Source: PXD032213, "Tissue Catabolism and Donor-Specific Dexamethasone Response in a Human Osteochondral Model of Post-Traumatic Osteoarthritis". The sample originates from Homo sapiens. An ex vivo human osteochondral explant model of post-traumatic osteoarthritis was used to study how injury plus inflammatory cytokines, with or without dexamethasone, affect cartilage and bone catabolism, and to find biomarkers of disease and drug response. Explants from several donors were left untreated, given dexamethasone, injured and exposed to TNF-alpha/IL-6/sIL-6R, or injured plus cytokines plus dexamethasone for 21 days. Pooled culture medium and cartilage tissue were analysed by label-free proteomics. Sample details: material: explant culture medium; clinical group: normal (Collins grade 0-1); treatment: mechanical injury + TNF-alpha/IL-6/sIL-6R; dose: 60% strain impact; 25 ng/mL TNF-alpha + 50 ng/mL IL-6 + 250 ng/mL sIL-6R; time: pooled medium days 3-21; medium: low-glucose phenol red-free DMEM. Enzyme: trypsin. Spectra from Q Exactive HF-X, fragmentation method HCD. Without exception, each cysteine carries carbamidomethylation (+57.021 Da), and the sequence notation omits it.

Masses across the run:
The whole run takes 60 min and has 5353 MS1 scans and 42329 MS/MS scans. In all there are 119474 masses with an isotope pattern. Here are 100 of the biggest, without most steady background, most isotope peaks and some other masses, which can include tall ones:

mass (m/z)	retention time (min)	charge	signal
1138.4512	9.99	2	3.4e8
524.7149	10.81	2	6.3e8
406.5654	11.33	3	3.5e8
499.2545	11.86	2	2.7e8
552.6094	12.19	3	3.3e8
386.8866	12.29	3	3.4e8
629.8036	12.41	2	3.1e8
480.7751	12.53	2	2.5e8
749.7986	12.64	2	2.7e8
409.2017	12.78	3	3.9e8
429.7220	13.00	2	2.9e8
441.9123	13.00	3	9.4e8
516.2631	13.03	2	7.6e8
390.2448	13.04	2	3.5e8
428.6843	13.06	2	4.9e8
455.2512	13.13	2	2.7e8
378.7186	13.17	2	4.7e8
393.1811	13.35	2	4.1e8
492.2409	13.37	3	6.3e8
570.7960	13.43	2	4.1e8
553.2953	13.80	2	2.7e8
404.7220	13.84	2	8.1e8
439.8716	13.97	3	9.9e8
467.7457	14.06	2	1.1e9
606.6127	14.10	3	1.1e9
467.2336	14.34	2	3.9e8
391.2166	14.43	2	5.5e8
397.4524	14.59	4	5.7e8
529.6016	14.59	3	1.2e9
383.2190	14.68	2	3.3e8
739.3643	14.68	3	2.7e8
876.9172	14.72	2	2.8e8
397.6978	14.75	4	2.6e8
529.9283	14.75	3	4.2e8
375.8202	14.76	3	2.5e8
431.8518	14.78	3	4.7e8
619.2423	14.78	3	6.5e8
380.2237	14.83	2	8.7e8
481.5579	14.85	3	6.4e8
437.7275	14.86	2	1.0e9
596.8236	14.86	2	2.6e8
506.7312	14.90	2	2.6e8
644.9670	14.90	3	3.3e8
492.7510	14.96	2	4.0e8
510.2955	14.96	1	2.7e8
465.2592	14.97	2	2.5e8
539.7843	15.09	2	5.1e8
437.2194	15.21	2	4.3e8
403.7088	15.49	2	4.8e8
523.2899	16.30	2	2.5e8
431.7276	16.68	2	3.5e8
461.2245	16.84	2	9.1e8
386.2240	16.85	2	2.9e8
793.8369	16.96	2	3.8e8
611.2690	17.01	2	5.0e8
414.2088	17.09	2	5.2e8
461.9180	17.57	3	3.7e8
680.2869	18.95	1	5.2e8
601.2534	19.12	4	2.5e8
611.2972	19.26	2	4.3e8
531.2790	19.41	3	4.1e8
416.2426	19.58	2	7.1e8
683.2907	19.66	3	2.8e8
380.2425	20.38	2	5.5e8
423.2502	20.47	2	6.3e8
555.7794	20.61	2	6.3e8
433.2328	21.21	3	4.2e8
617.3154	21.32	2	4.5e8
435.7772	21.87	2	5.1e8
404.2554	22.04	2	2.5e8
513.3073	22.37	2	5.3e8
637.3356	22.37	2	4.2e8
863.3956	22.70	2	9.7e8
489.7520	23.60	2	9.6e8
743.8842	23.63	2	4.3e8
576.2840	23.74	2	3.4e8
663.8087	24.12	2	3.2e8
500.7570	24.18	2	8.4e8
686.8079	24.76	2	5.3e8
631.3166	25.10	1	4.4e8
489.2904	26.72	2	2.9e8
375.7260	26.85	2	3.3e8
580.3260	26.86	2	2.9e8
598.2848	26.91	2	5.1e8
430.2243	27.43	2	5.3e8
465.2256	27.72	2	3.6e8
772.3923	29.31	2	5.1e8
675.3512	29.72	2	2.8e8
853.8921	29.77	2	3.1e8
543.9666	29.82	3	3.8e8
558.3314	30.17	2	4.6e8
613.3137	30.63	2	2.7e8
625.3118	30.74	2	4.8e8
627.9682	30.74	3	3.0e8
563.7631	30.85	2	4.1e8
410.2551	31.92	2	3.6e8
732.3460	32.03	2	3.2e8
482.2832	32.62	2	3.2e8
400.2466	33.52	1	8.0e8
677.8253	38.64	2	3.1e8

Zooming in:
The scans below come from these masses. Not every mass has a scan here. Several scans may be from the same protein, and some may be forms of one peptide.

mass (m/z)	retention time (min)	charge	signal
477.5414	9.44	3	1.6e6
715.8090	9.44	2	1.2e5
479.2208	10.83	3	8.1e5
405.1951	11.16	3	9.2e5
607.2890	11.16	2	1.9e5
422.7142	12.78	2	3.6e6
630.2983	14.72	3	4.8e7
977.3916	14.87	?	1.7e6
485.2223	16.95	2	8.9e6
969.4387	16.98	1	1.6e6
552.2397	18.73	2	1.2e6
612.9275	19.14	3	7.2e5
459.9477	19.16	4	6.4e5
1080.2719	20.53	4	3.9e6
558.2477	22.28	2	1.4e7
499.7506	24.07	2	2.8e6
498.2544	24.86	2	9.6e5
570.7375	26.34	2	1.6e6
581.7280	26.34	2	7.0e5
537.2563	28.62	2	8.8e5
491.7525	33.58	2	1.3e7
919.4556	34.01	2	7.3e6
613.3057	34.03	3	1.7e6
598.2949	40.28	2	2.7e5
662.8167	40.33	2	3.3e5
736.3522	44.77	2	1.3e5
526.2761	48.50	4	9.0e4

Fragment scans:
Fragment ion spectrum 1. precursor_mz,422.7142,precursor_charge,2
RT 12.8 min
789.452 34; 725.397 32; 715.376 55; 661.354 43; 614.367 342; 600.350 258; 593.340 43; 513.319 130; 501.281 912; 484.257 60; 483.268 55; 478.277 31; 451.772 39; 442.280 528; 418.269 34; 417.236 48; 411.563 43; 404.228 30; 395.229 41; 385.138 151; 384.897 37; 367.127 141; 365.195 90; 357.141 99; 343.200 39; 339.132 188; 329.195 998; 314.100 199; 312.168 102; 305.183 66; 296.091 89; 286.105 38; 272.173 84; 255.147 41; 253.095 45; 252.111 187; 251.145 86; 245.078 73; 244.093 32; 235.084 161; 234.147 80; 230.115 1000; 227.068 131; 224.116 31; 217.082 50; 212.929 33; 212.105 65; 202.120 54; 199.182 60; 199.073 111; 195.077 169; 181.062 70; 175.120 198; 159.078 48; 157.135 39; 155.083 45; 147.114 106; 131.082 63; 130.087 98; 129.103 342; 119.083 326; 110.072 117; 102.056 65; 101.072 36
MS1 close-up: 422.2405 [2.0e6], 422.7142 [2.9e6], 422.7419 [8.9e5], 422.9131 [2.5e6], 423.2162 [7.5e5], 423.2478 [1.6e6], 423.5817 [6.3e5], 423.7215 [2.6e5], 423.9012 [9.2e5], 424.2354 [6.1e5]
Interpretation: EDSAIGPR
Reliability: almost certain
Peaks accounted for: 329.195 (y3), 442.280 (y4), 600.350 (y6), 314.100 (b3-H2O), 175.120 (y1), 385.138 (b4-H2O), 227.068 (b2-H2O), 513.319 (y5), 312.168 (y3-NH3), 272.173 (y2), 245.078 (b2), 102.056 (a1), 715.376 (y7), 217.082 (a2), 255.147 (y2-NH3)

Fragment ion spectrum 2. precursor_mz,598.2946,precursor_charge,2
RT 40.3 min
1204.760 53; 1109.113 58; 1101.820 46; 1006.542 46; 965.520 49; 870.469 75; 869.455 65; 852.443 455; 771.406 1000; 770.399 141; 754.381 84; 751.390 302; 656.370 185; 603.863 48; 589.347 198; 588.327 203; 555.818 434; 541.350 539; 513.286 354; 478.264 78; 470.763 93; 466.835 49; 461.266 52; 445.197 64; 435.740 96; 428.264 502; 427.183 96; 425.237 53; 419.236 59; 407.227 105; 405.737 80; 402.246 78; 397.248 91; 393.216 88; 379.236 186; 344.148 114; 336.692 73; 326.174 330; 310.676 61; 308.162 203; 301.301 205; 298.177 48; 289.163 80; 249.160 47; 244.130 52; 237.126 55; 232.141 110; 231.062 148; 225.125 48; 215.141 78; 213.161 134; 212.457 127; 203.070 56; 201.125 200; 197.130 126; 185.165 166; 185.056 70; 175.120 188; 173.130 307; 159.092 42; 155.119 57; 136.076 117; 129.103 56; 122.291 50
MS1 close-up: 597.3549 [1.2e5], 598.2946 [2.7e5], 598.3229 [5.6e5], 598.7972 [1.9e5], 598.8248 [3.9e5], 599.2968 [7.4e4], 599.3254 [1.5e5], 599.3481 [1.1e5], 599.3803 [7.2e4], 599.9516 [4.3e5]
Interpretation: DDITYWLNR
Reliability: almost certain
Peaks accounted for: 852.443 (y6), 751.390 (y5), 588.327 (y4), 175.120 (y1), 231.062 (b2), 136.076 (imm. Y), 344.148 (b3), 427.183 (b4-H2O), 289.163 (y2), 402.246 (y3), 445.197 (b4), 203.070 (a2), 965.520 (y7), 159.092 (imm. W)

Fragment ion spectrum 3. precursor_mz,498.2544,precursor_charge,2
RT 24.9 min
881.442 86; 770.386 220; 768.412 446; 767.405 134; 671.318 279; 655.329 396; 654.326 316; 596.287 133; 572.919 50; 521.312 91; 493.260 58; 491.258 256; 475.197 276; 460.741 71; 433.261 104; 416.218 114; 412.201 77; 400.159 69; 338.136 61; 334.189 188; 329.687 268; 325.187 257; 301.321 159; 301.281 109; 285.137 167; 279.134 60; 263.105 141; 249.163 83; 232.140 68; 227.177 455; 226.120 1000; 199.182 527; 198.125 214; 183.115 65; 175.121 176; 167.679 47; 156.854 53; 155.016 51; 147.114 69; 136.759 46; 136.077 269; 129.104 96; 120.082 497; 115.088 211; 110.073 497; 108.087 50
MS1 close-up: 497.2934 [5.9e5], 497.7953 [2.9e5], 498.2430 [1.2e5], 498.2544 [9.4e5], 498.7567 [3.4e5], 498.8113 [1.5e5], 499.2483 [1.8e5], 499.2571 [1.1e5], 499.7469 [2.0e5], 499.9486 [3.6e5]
Interpretation: PQVPVHFDG
Reliability: highly likely
Peaks accounted for: 226.120 (b2), 110.073 (imm. H), 120.082 (imm. F), 671.318 (y6), 475.197 (y4), 329.687 (b6²⁺), 325.187 (b3), 770.386 (y7), 198.125 (a2), 334.189 (int(PVH)), 285.137 (int(HF)), 263.105 (int(FD)), 596.287 (int(PVHFD)), 433.261 (int(VPVH)), 521.312 (b5), 460.741 (b8²⁺), 338.136 (y3)

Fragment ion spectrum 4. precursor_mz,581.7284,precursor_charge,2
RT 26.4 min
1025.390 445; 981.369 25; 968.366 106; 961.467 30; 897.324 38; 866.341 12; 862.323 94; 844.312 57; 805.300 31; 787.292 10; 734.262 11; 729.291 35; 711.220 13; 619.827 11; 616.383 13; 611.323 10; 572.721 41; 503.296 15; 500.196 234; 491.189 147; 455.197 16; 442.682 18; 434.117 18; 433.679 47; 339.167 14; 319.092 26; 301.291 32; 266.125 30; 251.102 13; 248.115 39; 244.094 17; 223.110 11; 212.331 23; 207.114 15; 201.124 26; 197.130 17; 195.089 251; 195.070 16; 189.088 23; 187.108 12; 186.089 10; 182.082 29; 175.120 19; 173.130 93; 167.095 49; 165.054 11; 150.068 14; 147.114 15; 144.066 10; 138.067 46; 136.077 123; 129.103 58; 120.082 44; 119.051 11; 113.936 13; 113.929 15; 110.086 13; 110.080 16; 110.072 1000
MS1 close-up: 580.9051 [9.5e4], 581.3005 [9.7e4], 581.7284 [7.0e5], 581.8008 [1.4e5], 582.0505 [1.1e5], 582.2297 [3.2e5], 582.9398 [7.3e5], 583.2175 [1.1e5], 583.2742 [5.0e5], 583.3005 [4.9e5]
Interpretation: HGASVNYDDY with a sodium ion in place of a proton (+21.982 Da) (unlocalised)
Reliability: highly likely
Peaks accounted for: 110.072 (imm. H), 1025.390 (y9), 195.089 (b2), 491.189 (b9²⁺), 136.077 (imm. Y), 968.366 (y8), 167.095 (a2), 433.679 (b8²⁺), 572.721 (precursor-H2O²⁺), 248.115 (b3-H2O), 897.324 (y7), 266.125 (b3), 182.082 (y1), 981.369 (b9), 434.117 (y3), 711.220 (y5), 866.341 (b8), 187.108 (int(SV))

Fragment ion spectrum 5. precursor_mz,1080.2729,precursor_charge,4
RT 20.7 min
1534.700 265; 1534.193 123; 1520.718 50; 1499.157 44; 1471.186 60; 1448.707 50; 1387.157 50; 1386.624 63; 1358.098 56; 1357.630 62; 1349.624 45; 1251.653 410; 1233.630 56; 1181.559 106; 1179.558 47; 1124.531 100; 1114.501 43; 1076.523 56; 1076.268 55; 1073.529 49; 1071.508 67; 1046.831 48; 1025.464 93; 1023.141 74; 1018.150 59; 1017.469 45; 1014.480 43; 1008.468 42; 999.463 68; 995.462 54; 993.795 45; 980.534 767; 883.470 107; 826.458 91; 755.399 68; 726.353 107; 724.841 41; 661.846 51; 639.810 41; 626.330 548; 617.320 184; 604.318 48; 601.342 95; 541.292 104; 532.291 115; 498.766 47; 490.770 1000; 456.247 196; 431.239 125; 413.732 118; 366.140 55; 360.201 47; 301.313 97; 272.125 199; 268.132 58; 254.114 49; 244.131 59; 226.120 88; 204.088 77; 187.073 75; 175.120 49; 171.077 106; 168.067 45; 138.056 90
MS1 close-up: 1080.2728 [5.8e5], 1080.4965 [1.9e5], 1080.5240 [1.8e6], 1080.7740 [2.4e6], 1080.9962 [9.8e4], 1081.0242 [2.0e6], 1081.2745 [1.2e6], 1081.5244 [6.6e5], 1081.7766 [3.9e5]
Interpretation: unknown

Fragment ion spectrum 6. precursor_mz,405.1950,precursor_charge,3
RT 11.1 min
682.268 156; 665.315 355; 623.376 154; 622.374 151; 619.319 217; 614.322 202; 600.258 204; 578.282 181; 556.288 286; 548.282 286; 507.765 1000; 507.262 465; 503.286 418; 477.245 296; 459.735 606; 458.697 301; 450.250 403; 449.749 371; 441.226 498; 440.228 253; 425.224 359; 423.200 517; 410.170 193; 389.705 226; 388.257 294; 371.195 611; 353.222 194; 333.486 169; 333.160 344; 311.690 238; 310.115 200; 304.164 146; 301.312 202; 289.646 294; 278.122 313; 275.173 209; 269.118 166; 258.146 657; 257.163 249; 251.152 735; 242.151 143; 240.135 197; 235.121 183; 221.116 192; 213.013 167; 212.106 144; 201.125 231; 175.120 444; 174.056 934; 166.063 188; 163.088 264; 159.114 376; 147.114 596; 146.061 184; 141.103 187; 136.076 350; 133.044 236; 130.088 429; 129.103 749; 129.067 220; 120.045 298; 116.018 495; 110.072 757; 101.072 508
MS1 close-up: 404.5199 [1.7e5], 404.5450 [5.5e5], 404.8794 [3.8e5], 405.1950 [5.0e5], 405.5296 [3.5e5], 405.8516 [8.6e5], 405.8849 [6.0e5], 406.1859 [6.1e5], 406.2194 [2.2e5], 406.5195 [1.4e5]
Interpretation: LHGDCQDLQK
Reliability: almost certain
Peaks accounted for: 110.072 (imm. H), 129.103 (y1-H2O), 251.152 (b2), 258.146 (y2-NH3), 147.114 (y1), 423.200 (b4), 101.072 (imm. Q), 130.088 (y1-NH3), 503.286 (y4), 388.257 (y3), 257.163 (y2-H2O), 133.044 (imm. C(cam)), 275.173 (y2), 614.322 (y5-NH3), 310.115 (int(HGD)), 212.106 (b4²⁺)

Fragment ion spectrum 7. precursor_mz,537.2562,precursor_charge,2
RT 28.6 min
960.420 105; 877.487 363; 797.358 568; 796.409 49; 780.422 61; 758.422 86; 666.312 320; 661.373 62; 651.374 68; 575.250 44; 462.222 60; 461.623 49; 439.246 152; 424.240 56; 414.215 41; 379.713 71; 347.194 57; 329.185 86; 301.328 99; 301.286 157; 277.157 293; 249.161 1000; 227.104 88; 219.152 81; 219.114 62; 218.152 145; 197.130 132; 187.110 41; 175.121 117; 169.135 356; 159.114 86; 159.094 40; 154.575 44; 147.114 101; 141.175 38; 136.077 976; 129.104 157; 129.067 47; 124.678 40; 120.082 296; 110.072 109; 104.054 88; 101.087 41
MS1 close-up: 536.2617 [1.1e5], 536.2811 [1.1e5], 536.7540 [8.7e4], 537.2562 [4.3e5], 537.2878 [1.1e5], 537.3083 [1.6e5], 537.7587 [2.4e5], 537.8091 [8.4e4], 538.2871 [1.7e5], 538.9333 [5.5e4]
Interpretation: LYMGFDEAK
Reliability: almost certain
Peaks accounted for: 249.161 (a2), 136.077 (imm. Y), 797.358 (y7), 666.312 (y6), 120.082 (imm. F), 277.157 (b2), 129.104 (y1-H2O), 218.152 (y2), 960.420 (y8), 147.114 (y1), 104.054 (imm. M), 329.185 (y3-H2O), 462.222 (y4), 347.194 (y3)

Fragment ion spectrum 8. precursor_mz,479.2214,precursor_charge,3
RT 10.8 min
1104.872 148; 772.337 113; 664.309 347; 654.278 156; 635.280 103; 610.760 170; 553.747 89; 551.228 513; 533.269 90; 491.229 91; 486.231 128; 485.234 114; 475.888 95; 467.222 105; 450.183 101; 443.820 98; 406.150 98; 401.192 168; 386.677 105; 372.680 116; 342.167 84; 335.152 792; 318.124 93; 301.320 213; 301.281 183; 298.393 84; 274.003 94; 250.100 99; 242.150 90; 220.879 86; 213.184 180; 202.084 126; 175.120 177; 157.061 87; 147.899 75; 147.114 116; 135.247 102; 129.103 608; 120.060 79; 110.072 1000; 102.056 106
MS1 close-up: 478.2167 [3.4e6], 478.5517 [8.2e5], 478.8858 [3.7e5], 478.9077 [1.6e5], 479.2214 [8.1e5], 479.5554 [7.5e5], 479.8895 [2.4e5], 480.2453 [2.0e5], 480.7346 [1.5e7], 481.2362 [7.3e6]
Interpretation: KSNSSMHITDCR
Reliability: almost certain
Peaks accounted for: 110.072 (imm. H), 335.152 (y2), 551.228 (y4), 664.309 (y5), 175.120 (y1), 610.760 (y10²⁺), 401.192 (y6²⁺), 654.278 (y11²⁺), 486.231 (b5-H2O), 202.084 (int(SN)), 485.234 (b9-NH3²⁺), 772.337 (b7), 386.677 (b7²⁺), 635.280 (b6), 450.183 (y3), 318.124 (y2-NH3), 553.747 (y9²⁺)

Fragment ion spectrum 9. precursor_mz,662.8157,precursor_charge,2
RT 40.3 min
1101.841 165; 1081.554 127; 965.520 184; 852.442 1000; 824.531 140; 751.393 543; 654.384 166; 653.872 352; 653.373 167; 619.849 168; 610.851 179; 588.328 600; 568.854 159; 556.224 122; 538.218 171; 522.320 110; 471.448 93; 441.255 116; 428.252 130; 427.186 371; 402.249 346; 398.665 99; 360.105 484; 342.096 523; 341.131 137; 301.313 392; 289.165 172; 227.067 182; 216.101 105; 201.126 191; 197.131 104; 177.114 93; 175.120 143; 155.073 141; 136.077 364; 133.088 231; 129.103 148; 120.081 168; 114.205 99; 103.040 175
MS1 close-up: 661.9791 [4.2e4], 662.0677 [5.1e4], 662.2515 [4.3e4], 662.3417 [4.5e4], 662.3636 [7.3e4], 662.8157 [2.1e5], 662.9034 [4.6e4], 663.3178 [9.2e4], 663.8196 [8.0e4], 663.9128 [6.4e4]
Compared with scan 2, this peptide measures about 129.04 Da heavier. The peaks in common include that scan's y1, y2, y3, y4, y5, y6 and y7. Moved by the same mass: that scan's b2 to 360.105 (b3 here).
Interpretation: EDDITYWLNR
Reliability: almost certain
Peaks accounted for: 852.442 (y6), 588.328 (y4), 751.393 (y5), 342.096 (b3-H2O), 360.105 (b3), 136.077 (imm. Y), 402.249 (y3), 965.520 (y7), 227.067 (b2-H2O), 289.165 (y2), 175.120 (y1), 556.224 (b5-H2O)

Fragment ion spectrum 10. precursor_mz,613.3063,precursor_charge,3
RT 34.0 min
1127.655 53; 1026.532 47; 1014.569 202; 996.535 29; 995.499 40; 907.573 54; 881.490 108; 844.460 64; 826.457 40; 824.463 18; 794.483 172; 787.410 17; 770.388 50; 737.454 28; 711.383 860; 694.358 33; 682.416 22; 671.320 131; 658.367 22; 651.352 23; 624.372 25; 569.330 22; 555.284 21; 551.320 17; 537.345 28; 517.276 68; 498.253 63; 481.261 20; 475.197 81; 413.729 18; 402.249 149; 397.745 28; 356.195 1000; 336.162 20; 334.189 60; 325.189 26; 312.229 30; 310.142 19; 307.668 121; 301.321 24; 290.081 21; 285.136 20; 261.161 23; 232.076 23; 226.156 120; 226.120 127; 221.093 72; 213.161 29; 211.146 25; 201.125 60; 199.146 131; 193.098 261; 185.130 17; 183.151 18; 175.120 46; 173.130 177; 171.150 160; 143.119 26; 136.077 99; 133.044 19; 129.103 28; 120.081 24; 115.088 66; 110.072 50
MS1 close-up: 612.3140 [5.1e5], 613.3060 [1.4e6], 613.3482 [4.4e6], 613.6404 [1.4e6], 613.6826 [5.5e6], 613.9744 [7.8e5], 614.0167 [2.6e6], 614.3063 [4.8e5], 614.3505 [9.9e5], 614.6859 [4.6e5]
Compared with scan 3, this peptide measures about 842.40 Da heavier. Recurring here: scan 3's y4, y6 and y7.
Interpretation: VVIACEGNPQVPVHFDG
Reliability: highly likely
Peaks accounted for: 171.150 (a2), 671.320 (y6), 199.146 (b2), 475.197 (y4), 498.253 (y9²⁺), 110.072 (imm. H), 770.388 (y7), 995.499 (y9), 312.229 (b3), 120.081 (imm. F), 336.162 (y6²⁺), 133.044 (imm. C(cam))
Probable second peptide in the scan: GYPKPLTSLGLPPDVQR (3+, m/z 613.35): 175.120 (y1), 221.093 (b2), 402.249 (y3), 517.276 (y4), 711.383 (y6), 824.463 (y7), 844.460 (b8), 881.490 (y8), 1014.569 (b10), 1127.655 (b11)

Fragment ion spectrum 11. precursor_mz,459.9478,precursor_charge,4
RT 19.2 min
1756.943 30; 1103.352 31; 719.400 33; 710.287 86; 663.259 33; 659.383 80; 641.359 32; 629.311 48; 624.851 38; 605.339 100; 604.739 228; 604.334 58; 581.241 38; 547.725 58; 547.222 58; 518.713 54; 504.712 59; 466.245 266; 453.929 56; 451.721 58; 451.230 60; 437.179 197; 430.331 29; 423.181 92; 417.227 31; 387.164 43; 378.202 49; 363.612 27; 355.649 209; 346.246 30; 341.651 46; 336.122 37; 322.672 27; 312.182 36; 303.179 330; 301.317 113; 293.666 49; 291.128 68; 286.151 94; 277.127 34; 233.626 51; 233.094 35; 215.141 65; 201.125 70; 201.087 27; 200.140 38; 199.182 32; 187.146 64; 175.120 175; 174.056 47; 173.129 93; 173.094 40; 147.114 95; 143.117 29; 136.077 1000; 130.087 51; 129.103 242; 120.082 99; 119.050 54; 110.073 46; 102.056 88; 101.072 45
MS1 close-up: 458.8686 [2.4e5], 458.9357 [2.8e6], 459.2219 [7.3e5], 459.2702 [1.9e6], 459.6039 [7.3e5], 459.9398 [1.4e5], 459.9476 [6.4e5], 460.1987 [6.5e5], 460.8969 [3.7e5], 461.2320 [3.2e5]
Interpretation: DRN[+0.9840]GHEYYGDYYQR
Reliability: highly likely
Peaks accounted for: 136.077 (imm. Y), 303.179 (y2), 466.245 (y3), 604.739 (b10²⁺), 355.649 (b6²⁺), 437.179 (b7²⁺), 175.120 (y1), 286.151 (y2-NH3), 102.056 (imm. E), 710.287 (b6), 291.128 (b5²⁺), 547.725 (b9²⁺ isotope), 547.222 (b9²⁺), 518.713 (b8²⁺), 233.626 (y3²⁺), 629.311 (y4), 110.073 (imm. H), 101.072 (imm. Q), 387.164 (b3), 581.241 (b5), 336.122 (int(YGD))

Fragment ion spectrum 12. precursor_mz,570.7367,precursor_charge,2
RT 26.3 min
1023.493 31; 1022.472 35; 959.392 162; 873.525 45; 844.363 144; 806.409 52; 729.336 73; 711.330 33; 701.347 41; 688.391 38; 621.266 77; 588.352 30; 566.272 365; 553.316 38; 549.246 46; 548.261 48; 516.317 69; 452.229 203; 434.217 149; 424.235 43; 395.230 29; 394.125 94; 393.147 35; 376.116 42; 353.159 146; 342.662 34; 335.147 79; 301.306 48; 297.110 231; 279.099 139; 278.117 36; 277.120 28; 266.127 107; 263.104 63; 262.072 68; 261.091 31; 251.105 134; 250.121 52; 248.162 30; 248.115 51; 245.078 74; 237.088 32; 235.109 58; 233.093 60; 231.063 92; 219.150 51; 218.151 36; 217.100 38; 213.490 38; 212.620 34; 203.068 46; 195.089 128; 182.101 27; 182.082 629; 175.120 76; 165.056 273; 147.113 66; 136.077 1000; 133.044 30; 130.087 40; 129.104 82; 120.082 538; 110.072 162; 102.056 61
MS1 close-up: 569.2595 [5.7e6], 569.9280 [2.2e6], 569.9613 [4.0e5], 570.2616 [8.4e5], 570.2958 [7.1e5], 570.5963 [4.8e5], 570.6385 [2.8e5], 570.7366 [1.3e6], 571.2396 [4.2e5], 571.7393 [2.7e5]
Against scan 4, this peptide measures about 21.98 Da lighter. Shared peaks include scan 4's b2, b3 and y1. Moved by the same mass: scan 4's b8 to 844.363, b9 to 959.392.
Interpretation: HGASVNYDDY
Reliability: almost certain
Peaks accounted for: 136.077 (imm. Y), 182.082 (y1), 566.272 (b6), 297.110 (y2), 452.229 (b5), 110.072 (imm. H), 959.392 (b9), 434.217 (b5-H2O), 353.159 (b4), 844.363 (b8), 279.099 (y2-H2O), 195.089 (b2), 266.127 (b3), 394.125 (y3-H2O), 231.063 (int(DD)), 335.147 (b4-H2O), 729.336 (b7), 250.121 (int(NY-CO)), 248.115 (b3-H2O), 548.261 (b6-H2O), 203.068 (int(DD-CO)), 549.246 (b6-NH3), 424.235 (a5), 278.117 (int(NY)), 711.330 (b7-H2O)

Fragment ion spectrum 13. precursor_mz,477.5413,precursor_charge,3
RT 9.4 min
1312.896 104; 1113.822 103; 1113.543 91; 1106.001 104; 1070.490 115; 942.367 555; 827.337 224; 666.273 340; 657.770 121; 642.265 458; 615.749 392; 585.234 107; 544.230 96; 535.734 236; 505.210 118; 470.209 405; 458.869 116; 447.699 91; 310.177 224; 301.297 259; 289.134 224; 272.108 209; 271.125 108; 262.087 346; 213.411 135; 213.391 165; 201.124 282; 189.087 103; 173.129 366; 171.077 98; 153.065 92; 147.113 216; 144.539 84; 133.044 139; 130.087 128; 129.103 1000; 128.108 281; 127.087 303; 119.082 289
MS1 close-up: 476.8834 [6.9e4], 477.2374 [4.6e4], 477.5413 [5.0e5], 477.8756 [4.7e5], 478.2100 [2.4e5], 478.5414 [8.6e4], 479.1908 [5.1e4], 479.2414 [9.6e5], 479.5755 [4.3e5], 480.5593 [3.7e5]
Interpretation: VTCKN[+0.9840]GQGN[+0.9840]CYK
Reliability: almost certain
Peaks accounted for: 129.103 (y1-H2O), 942.367 (y8), 470.209 (y3), 615.749 (y10²⁺), 173.129 (a2), 262.087 (int(TC)), 666.273 (y11²⁺), 201.124 (b2), 535.734 (y9²⁺), 289.134 (int(CK)), 310.177 (y2), 827.337 (y7), 147.113 (y1), 133.044 (imm. C(cam)), 130.087 (y1-NH3), 505.210 (int(TCKN[+0.9840])), 585.234 (y4)

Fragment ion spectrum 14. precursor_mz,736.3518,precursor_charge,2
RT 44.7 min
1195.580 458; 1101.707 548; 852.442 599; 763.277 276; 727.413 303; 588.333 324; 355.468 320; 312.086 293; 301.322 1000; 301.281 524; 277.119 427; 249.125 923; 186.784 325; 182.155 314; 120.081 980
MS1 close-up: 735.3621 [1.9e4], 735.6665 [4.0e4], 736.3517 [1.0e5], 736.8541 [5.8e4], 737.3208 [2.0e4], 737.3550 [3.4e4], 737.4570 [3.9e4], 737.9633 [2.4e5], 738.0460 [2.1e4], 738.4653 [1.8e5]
Interpretation: FEDDITYWLNR
Reliability: highly likely
Peaks accounted for: 120.081 (imm. F), 249.125 (a2), 852.442 (y6), 1195.580 (y9), 277.119 (b2), 588.333 (y4)

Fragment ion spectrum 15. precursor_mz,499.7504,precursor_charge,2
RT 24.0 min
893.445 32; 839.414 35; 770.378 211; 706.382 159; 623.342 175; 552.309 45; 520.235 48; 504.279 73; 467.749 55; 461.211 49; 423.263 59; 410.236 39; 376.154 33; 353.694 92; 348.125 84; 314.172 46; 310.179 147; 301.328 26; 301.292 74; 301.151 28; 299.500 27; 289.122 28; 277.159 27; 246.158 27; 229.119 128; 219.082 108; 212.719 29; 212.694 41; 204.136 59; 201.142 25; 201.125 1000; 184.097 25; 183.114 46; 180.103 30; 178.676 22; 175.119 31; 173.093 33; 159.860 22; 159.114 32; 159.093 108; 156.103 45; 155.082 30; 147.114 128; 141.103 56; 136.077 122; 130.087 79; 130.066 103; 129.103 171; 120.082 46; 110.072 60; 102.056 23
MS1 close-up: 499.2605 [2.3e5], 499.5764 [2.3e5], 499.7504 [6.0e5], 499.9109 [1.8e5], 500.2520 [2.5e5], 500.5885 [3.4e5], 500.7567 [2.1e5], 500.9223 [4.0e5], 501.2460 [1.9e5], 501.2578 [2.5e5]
Interpretation: DIM[+15.9949]AEIYK
Reliability: almost certain
Peaks accounted for: 201.125 (a2), 770.378 (y6), 623.342 (y5), 129.103 (y1-H2O), 706.382 (y6-CH4SO), 310.179 (y2), 229.119 (b2), 147.114 (y1), 136.077 (imm. Y), 219.082 (int(M[+15.9949]A)), 348.125 (int(M[+15.9949]AE)), 130.087 (y1-NH3), 423.263 (y3), 467.749 (precursor-CH4SO²⁺), 461.211 (int(IM[+15.9949]AE)), 314.172 (int(AEI)), 552.309 (y4), 376.154 (b3), 102.056 (imm. E)

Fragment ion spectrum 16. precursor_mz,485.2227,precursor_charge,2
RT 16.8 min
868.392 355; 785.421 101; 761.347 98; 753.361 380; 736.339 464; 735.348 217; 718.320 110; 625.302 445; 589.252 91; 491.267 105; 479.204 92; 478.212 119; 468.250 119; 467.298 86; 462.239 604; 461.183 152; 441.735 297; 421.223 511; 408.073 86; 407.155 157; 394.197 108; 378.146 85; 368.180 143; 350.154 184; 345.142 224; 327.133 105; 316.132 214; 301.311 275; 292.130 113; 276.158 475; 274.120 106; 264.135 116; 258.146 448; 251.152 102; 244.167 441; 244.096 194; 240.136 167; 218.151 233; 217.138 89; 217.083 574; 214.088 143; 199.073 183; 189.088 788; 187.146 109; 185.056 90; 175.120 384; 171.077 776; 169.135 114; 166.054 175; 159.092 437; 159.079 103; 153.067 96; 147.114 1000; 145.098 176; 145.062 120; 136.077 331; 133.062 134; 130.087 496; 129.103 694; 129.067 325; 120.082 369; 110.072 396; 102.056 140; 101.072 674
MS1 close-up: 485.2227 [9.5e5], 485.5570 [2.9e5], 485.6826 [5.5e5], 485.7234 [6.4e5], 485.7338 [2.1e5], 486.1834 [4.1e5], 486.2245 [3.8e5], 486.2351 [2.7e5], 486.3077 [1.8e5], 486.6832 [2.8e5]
Interpretation: TDQYWEK
Reliability: almost certain
Peaks accounted for: 147.114 (y1), 189.088 (a2), 129.103 (y1-H2O), 101.072 (imm. Q), 462.239 (y3), 217.083 (b2), 130.087 (y1-NH3), 276.158 (y2), 736.339 (y5-NH3), 258.146 (y2-H2O), 625.302 (y4), 159.092 (imm. W), 753.361 (y5), 868.392 (y6), 136.077 (imm. Y), 345.142 (b3), 735.348 (y5-H2O), 316.132 (int(WE)), 244.096 (int(DQ)), 350.154 (int(YW)), 199.073 (b2-H2O), 368.180 (y5-H2O²⁺), 102.056 (imm. E), 478.212 (int(QYW)), 264.135 (int(QY-CO)), 292.130 (int(QY)), 327.133 (b3-H2O)

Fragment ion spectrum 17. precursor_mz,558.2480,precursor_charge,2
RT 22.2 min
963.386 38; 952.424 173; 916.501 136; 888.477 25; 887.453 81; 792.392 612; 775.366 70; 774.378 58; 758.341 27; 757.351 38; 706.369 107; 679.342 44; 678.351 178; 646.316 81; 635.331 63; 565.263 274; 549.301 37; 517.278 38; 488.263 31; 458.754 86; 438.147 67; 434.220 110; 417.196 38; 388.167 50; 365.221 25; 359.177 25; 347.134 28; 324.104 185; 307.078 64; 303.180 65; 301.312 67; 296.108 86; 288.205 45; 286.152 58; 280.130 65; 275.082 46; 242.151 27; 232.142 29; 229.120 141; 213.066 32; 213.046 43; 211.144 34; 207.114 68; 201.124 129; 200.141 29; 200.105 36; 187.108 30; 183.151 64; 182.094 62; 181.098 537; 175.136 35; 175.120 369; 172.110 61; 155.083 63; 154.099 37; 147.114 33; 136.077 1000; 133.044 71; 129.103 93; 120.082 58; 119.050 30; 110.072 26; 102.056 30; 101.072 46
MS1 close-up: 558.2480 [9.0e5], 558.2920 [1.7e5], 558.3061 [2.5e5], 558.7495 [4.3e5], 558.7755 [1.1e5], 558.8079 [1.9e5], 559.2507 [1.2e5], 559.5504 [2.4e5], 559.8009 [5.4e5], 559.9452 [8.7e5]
Interpretation: YCNLMMQR
Reliability: almost certain
Peaks accounted for: 136.077 (imm. Y), 792.392 (y6), 175.120 (y1), 565.263 (y4), 324.104 (b2), 678.351 (y5), 952.424 (y7), 434.220 (y3), 296.108 (a2), 133.044 (imm. C(cam)), 775.366 (y6-NH3), 438.147 (b3), 303.180 (y2), 286.152 (y2-NH3), 388.167 (int(CNL)), 101.072 (imm. Q), 275.082 (int(CN)), 417.196 (y3-NH3), 359.177 (int(NLM))
Probable second peptide in the scan: QAPLAFQAGGR (2+, m/z 558.31): 200.105 (b2), 232.142 (y2), 488.263 (y5), 635.331 (y6), 706.369 (y7), 916.501 (y9)

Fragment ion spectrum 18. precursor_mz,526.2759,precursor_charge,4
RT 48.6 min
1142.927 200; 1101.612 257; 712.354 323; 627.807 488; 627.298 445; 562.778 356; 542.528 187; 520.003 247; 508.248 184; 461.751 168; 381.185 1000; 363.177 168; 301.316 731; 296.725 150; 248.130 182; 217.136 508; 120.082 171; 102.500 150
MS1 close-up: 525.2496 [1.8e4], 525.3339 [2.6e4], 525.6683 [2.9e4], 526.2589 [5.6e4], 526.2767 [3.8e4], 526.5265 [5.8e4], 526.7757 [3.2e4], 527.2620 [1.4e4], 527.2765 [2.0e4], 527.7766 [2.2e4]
Interpretation: SRPSFHPLSDELVNYVNK
Reliability: about even
Peaks accounted for: 627.298 (b11²⁺), 562.778 (b10²⁺), 712.354 (b6), 120.082 (imm. F), 461.751 (b8²⁺)

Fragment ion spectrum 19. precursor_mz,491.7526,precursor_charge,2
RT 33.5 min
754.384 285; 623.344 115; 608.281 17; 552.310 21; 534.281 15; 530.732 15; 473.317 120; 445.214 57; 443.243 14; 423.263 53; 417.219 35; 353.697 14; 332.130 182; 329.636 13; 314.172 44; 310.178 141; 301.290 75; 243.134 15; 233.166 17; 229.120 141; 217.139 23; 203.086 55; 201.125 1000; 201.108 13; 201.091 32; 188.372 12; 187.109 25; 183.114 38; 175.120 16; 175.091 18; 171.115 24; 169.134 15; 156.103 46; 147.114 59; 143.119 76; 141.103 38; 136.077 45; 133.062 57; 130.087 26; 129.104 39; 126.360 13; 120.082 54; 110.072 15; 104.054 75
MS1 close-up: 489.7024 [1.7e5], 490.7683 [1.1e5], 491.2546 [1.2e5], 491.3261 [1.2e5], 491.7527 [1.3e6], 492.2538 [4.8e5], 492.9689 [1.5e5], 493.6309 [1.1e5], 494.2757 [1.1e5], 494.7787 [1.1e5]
Compared with scan 15, this peptide measures about 16.00 Da lighter. The peaks in common include that scan's b2, y1, y2, y3, y4 and y5. Shifted by that mass: that scan's y6 to 754.384.
Interpretation: DIMAEIYK
Reliability: almost certain
Peaks accounted for: 201.125 (a2), 754.384 (y6), 332.130 (int(MAE)), 229.120 (b2), 310.178 (y2), 623.344 (y5), 104.054 (imm. M), 147.114 (y1), 445.214 (int(IMAE)), 203.086 (int(MA)), 423.263 (y3), 136.077 (imm. Y), 314.172 (int(AEI)), 129.104 (y1-H2O), 130.087 (y1-NH3), 552.310 (y4), 175.091 (int(MA-CO)), 243.134 (int(EI))

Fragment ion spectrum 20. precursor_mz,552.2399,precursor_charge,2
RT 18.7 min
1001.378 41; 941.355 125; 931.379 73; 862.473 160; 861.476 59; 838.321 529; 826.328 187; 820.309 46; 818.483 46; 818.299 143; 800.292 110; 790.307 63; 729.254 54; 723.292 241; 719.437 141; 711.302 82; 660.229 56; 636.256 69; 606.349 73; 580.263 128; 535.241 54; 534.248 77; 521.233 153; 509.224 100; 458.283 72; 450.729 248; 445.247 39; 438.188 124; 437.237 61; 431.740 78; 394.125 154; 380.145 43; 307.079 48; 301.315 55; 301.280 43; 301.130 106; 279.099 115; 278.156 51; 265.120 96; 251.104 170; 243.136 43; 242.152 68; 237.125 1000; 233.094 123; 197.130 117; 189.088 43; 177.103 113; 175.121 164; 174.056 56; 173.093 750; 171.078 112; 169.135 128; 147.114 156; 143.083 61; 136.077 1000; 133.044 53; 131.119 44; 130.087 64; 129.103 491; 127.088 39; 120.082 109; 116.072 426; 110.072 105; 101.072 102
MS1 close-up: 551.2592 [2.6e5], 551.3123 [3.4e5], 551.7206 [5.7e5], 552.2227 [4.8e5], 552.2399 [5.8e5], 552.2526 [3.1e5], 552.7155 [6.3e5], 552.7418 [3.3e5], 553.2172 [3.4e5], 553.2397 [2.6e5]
Interpretation: HYDEDSAIGP
Reliability: almost certain
Peaks accounted for: 136.077 (imm. Y), 173.093 (y2), 116.072 (y1), 818.299 (b7), 800.292 (b7-H2O), 301.130 (b2), 110.072 (imm. H), 931.379 (b8), 242.152 (int(AIG)), 790.307 (a7), 660.229 (b5), 729.254 (b6-H2O)

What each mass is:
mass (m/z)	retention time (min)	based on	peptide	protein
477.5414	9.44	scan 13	VTCKN[+0.9840]GQGN[+0.9840]CYK	RNASE1
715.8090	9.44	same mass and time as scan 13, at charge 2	VTCKN[+0.9840]GQGN[+0.9840]CYK	RNASE1
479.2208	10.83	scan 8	KSNSSMHITDCR	RNASE1
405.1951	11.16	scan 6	LHGDCQDLQK	VWF
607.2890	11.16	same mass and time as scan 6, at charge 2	LHGDCQDLQK	VWF
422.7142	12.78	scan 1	EDSAIGPR	ECRG4
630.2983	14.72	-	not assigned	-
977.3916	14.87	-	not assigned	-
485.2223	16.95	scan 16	TDQYWEK	CTSB
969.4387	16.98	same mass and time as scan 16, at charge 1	TDQYWEK	CTSB
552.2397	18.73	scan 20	HYDEDSAIGP	ECRG4
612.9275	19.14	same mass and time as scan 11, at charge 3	DRN[+0.9840]GHEYYGDYYQR	ECRG4
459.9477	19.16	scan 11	DRN[+0.9840]GHEYYGDYYQR	ECRG4
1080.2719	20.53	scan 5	not assigned	-
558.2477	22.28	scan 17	YCNLMMQR	RNASE4
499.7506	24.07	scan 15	DIM[+15.9949]AEIYK	CTSB
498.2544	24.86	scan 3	PQVPVHFDG	RNASE4
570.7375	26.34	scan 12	HGASVNYDDY	ECRG4
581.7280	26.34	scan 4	HGASVNYDDY with a sodium ion in place of a proton (+21.982 Da) (unlocalised)	ECRG4
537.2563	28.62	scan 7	LYMGFDEAK	ECRG4
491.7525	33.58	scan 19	DIMAEIYK	CTSB
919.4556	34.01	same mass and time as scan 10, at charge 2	VVIACEGNPQVPVHFDG	RNASE4
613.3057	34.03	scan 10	VVIACEGNPQVPVHFDG	RNASE4
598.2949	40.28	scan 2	DDITYWLNR	ECRG4
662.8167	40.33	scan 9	EDDITYWLNR	ECRG4
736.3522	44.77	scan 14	FEDDITYWLNR	ECRG4
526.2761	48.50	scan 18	SRPSFHPLSDELVNYVNK (uncertain)	CTSB, if the peptide is right

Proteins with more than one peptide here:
- Scans 1, 2, 4, 7, 9, 11, 12, 14 and 20: 8 peptides of Augurin (ECRG4, Q9H1Z8). These scans cover residues 88-132 and 139-148 of its 148 residues.
- Scans 3, 10 and 17: 3 peptides of Ribonuclease 4 (RNASE4, P34096). These scans cover residues 52-59 and 131-147 of its 147 residues.
- Scans 8 and 13: 2 peptides of Ribonuclease pancreatic (RNASE1, P07998). These scans cover residues 91-113 of its 156 residues.
- Scans 15, 16 and 19: 2 peptides of Cathepsin B (CTSB, P07858). These scans cover residues 238-245 and 332-338 of its 339 residues. Scan 18 may belong here too.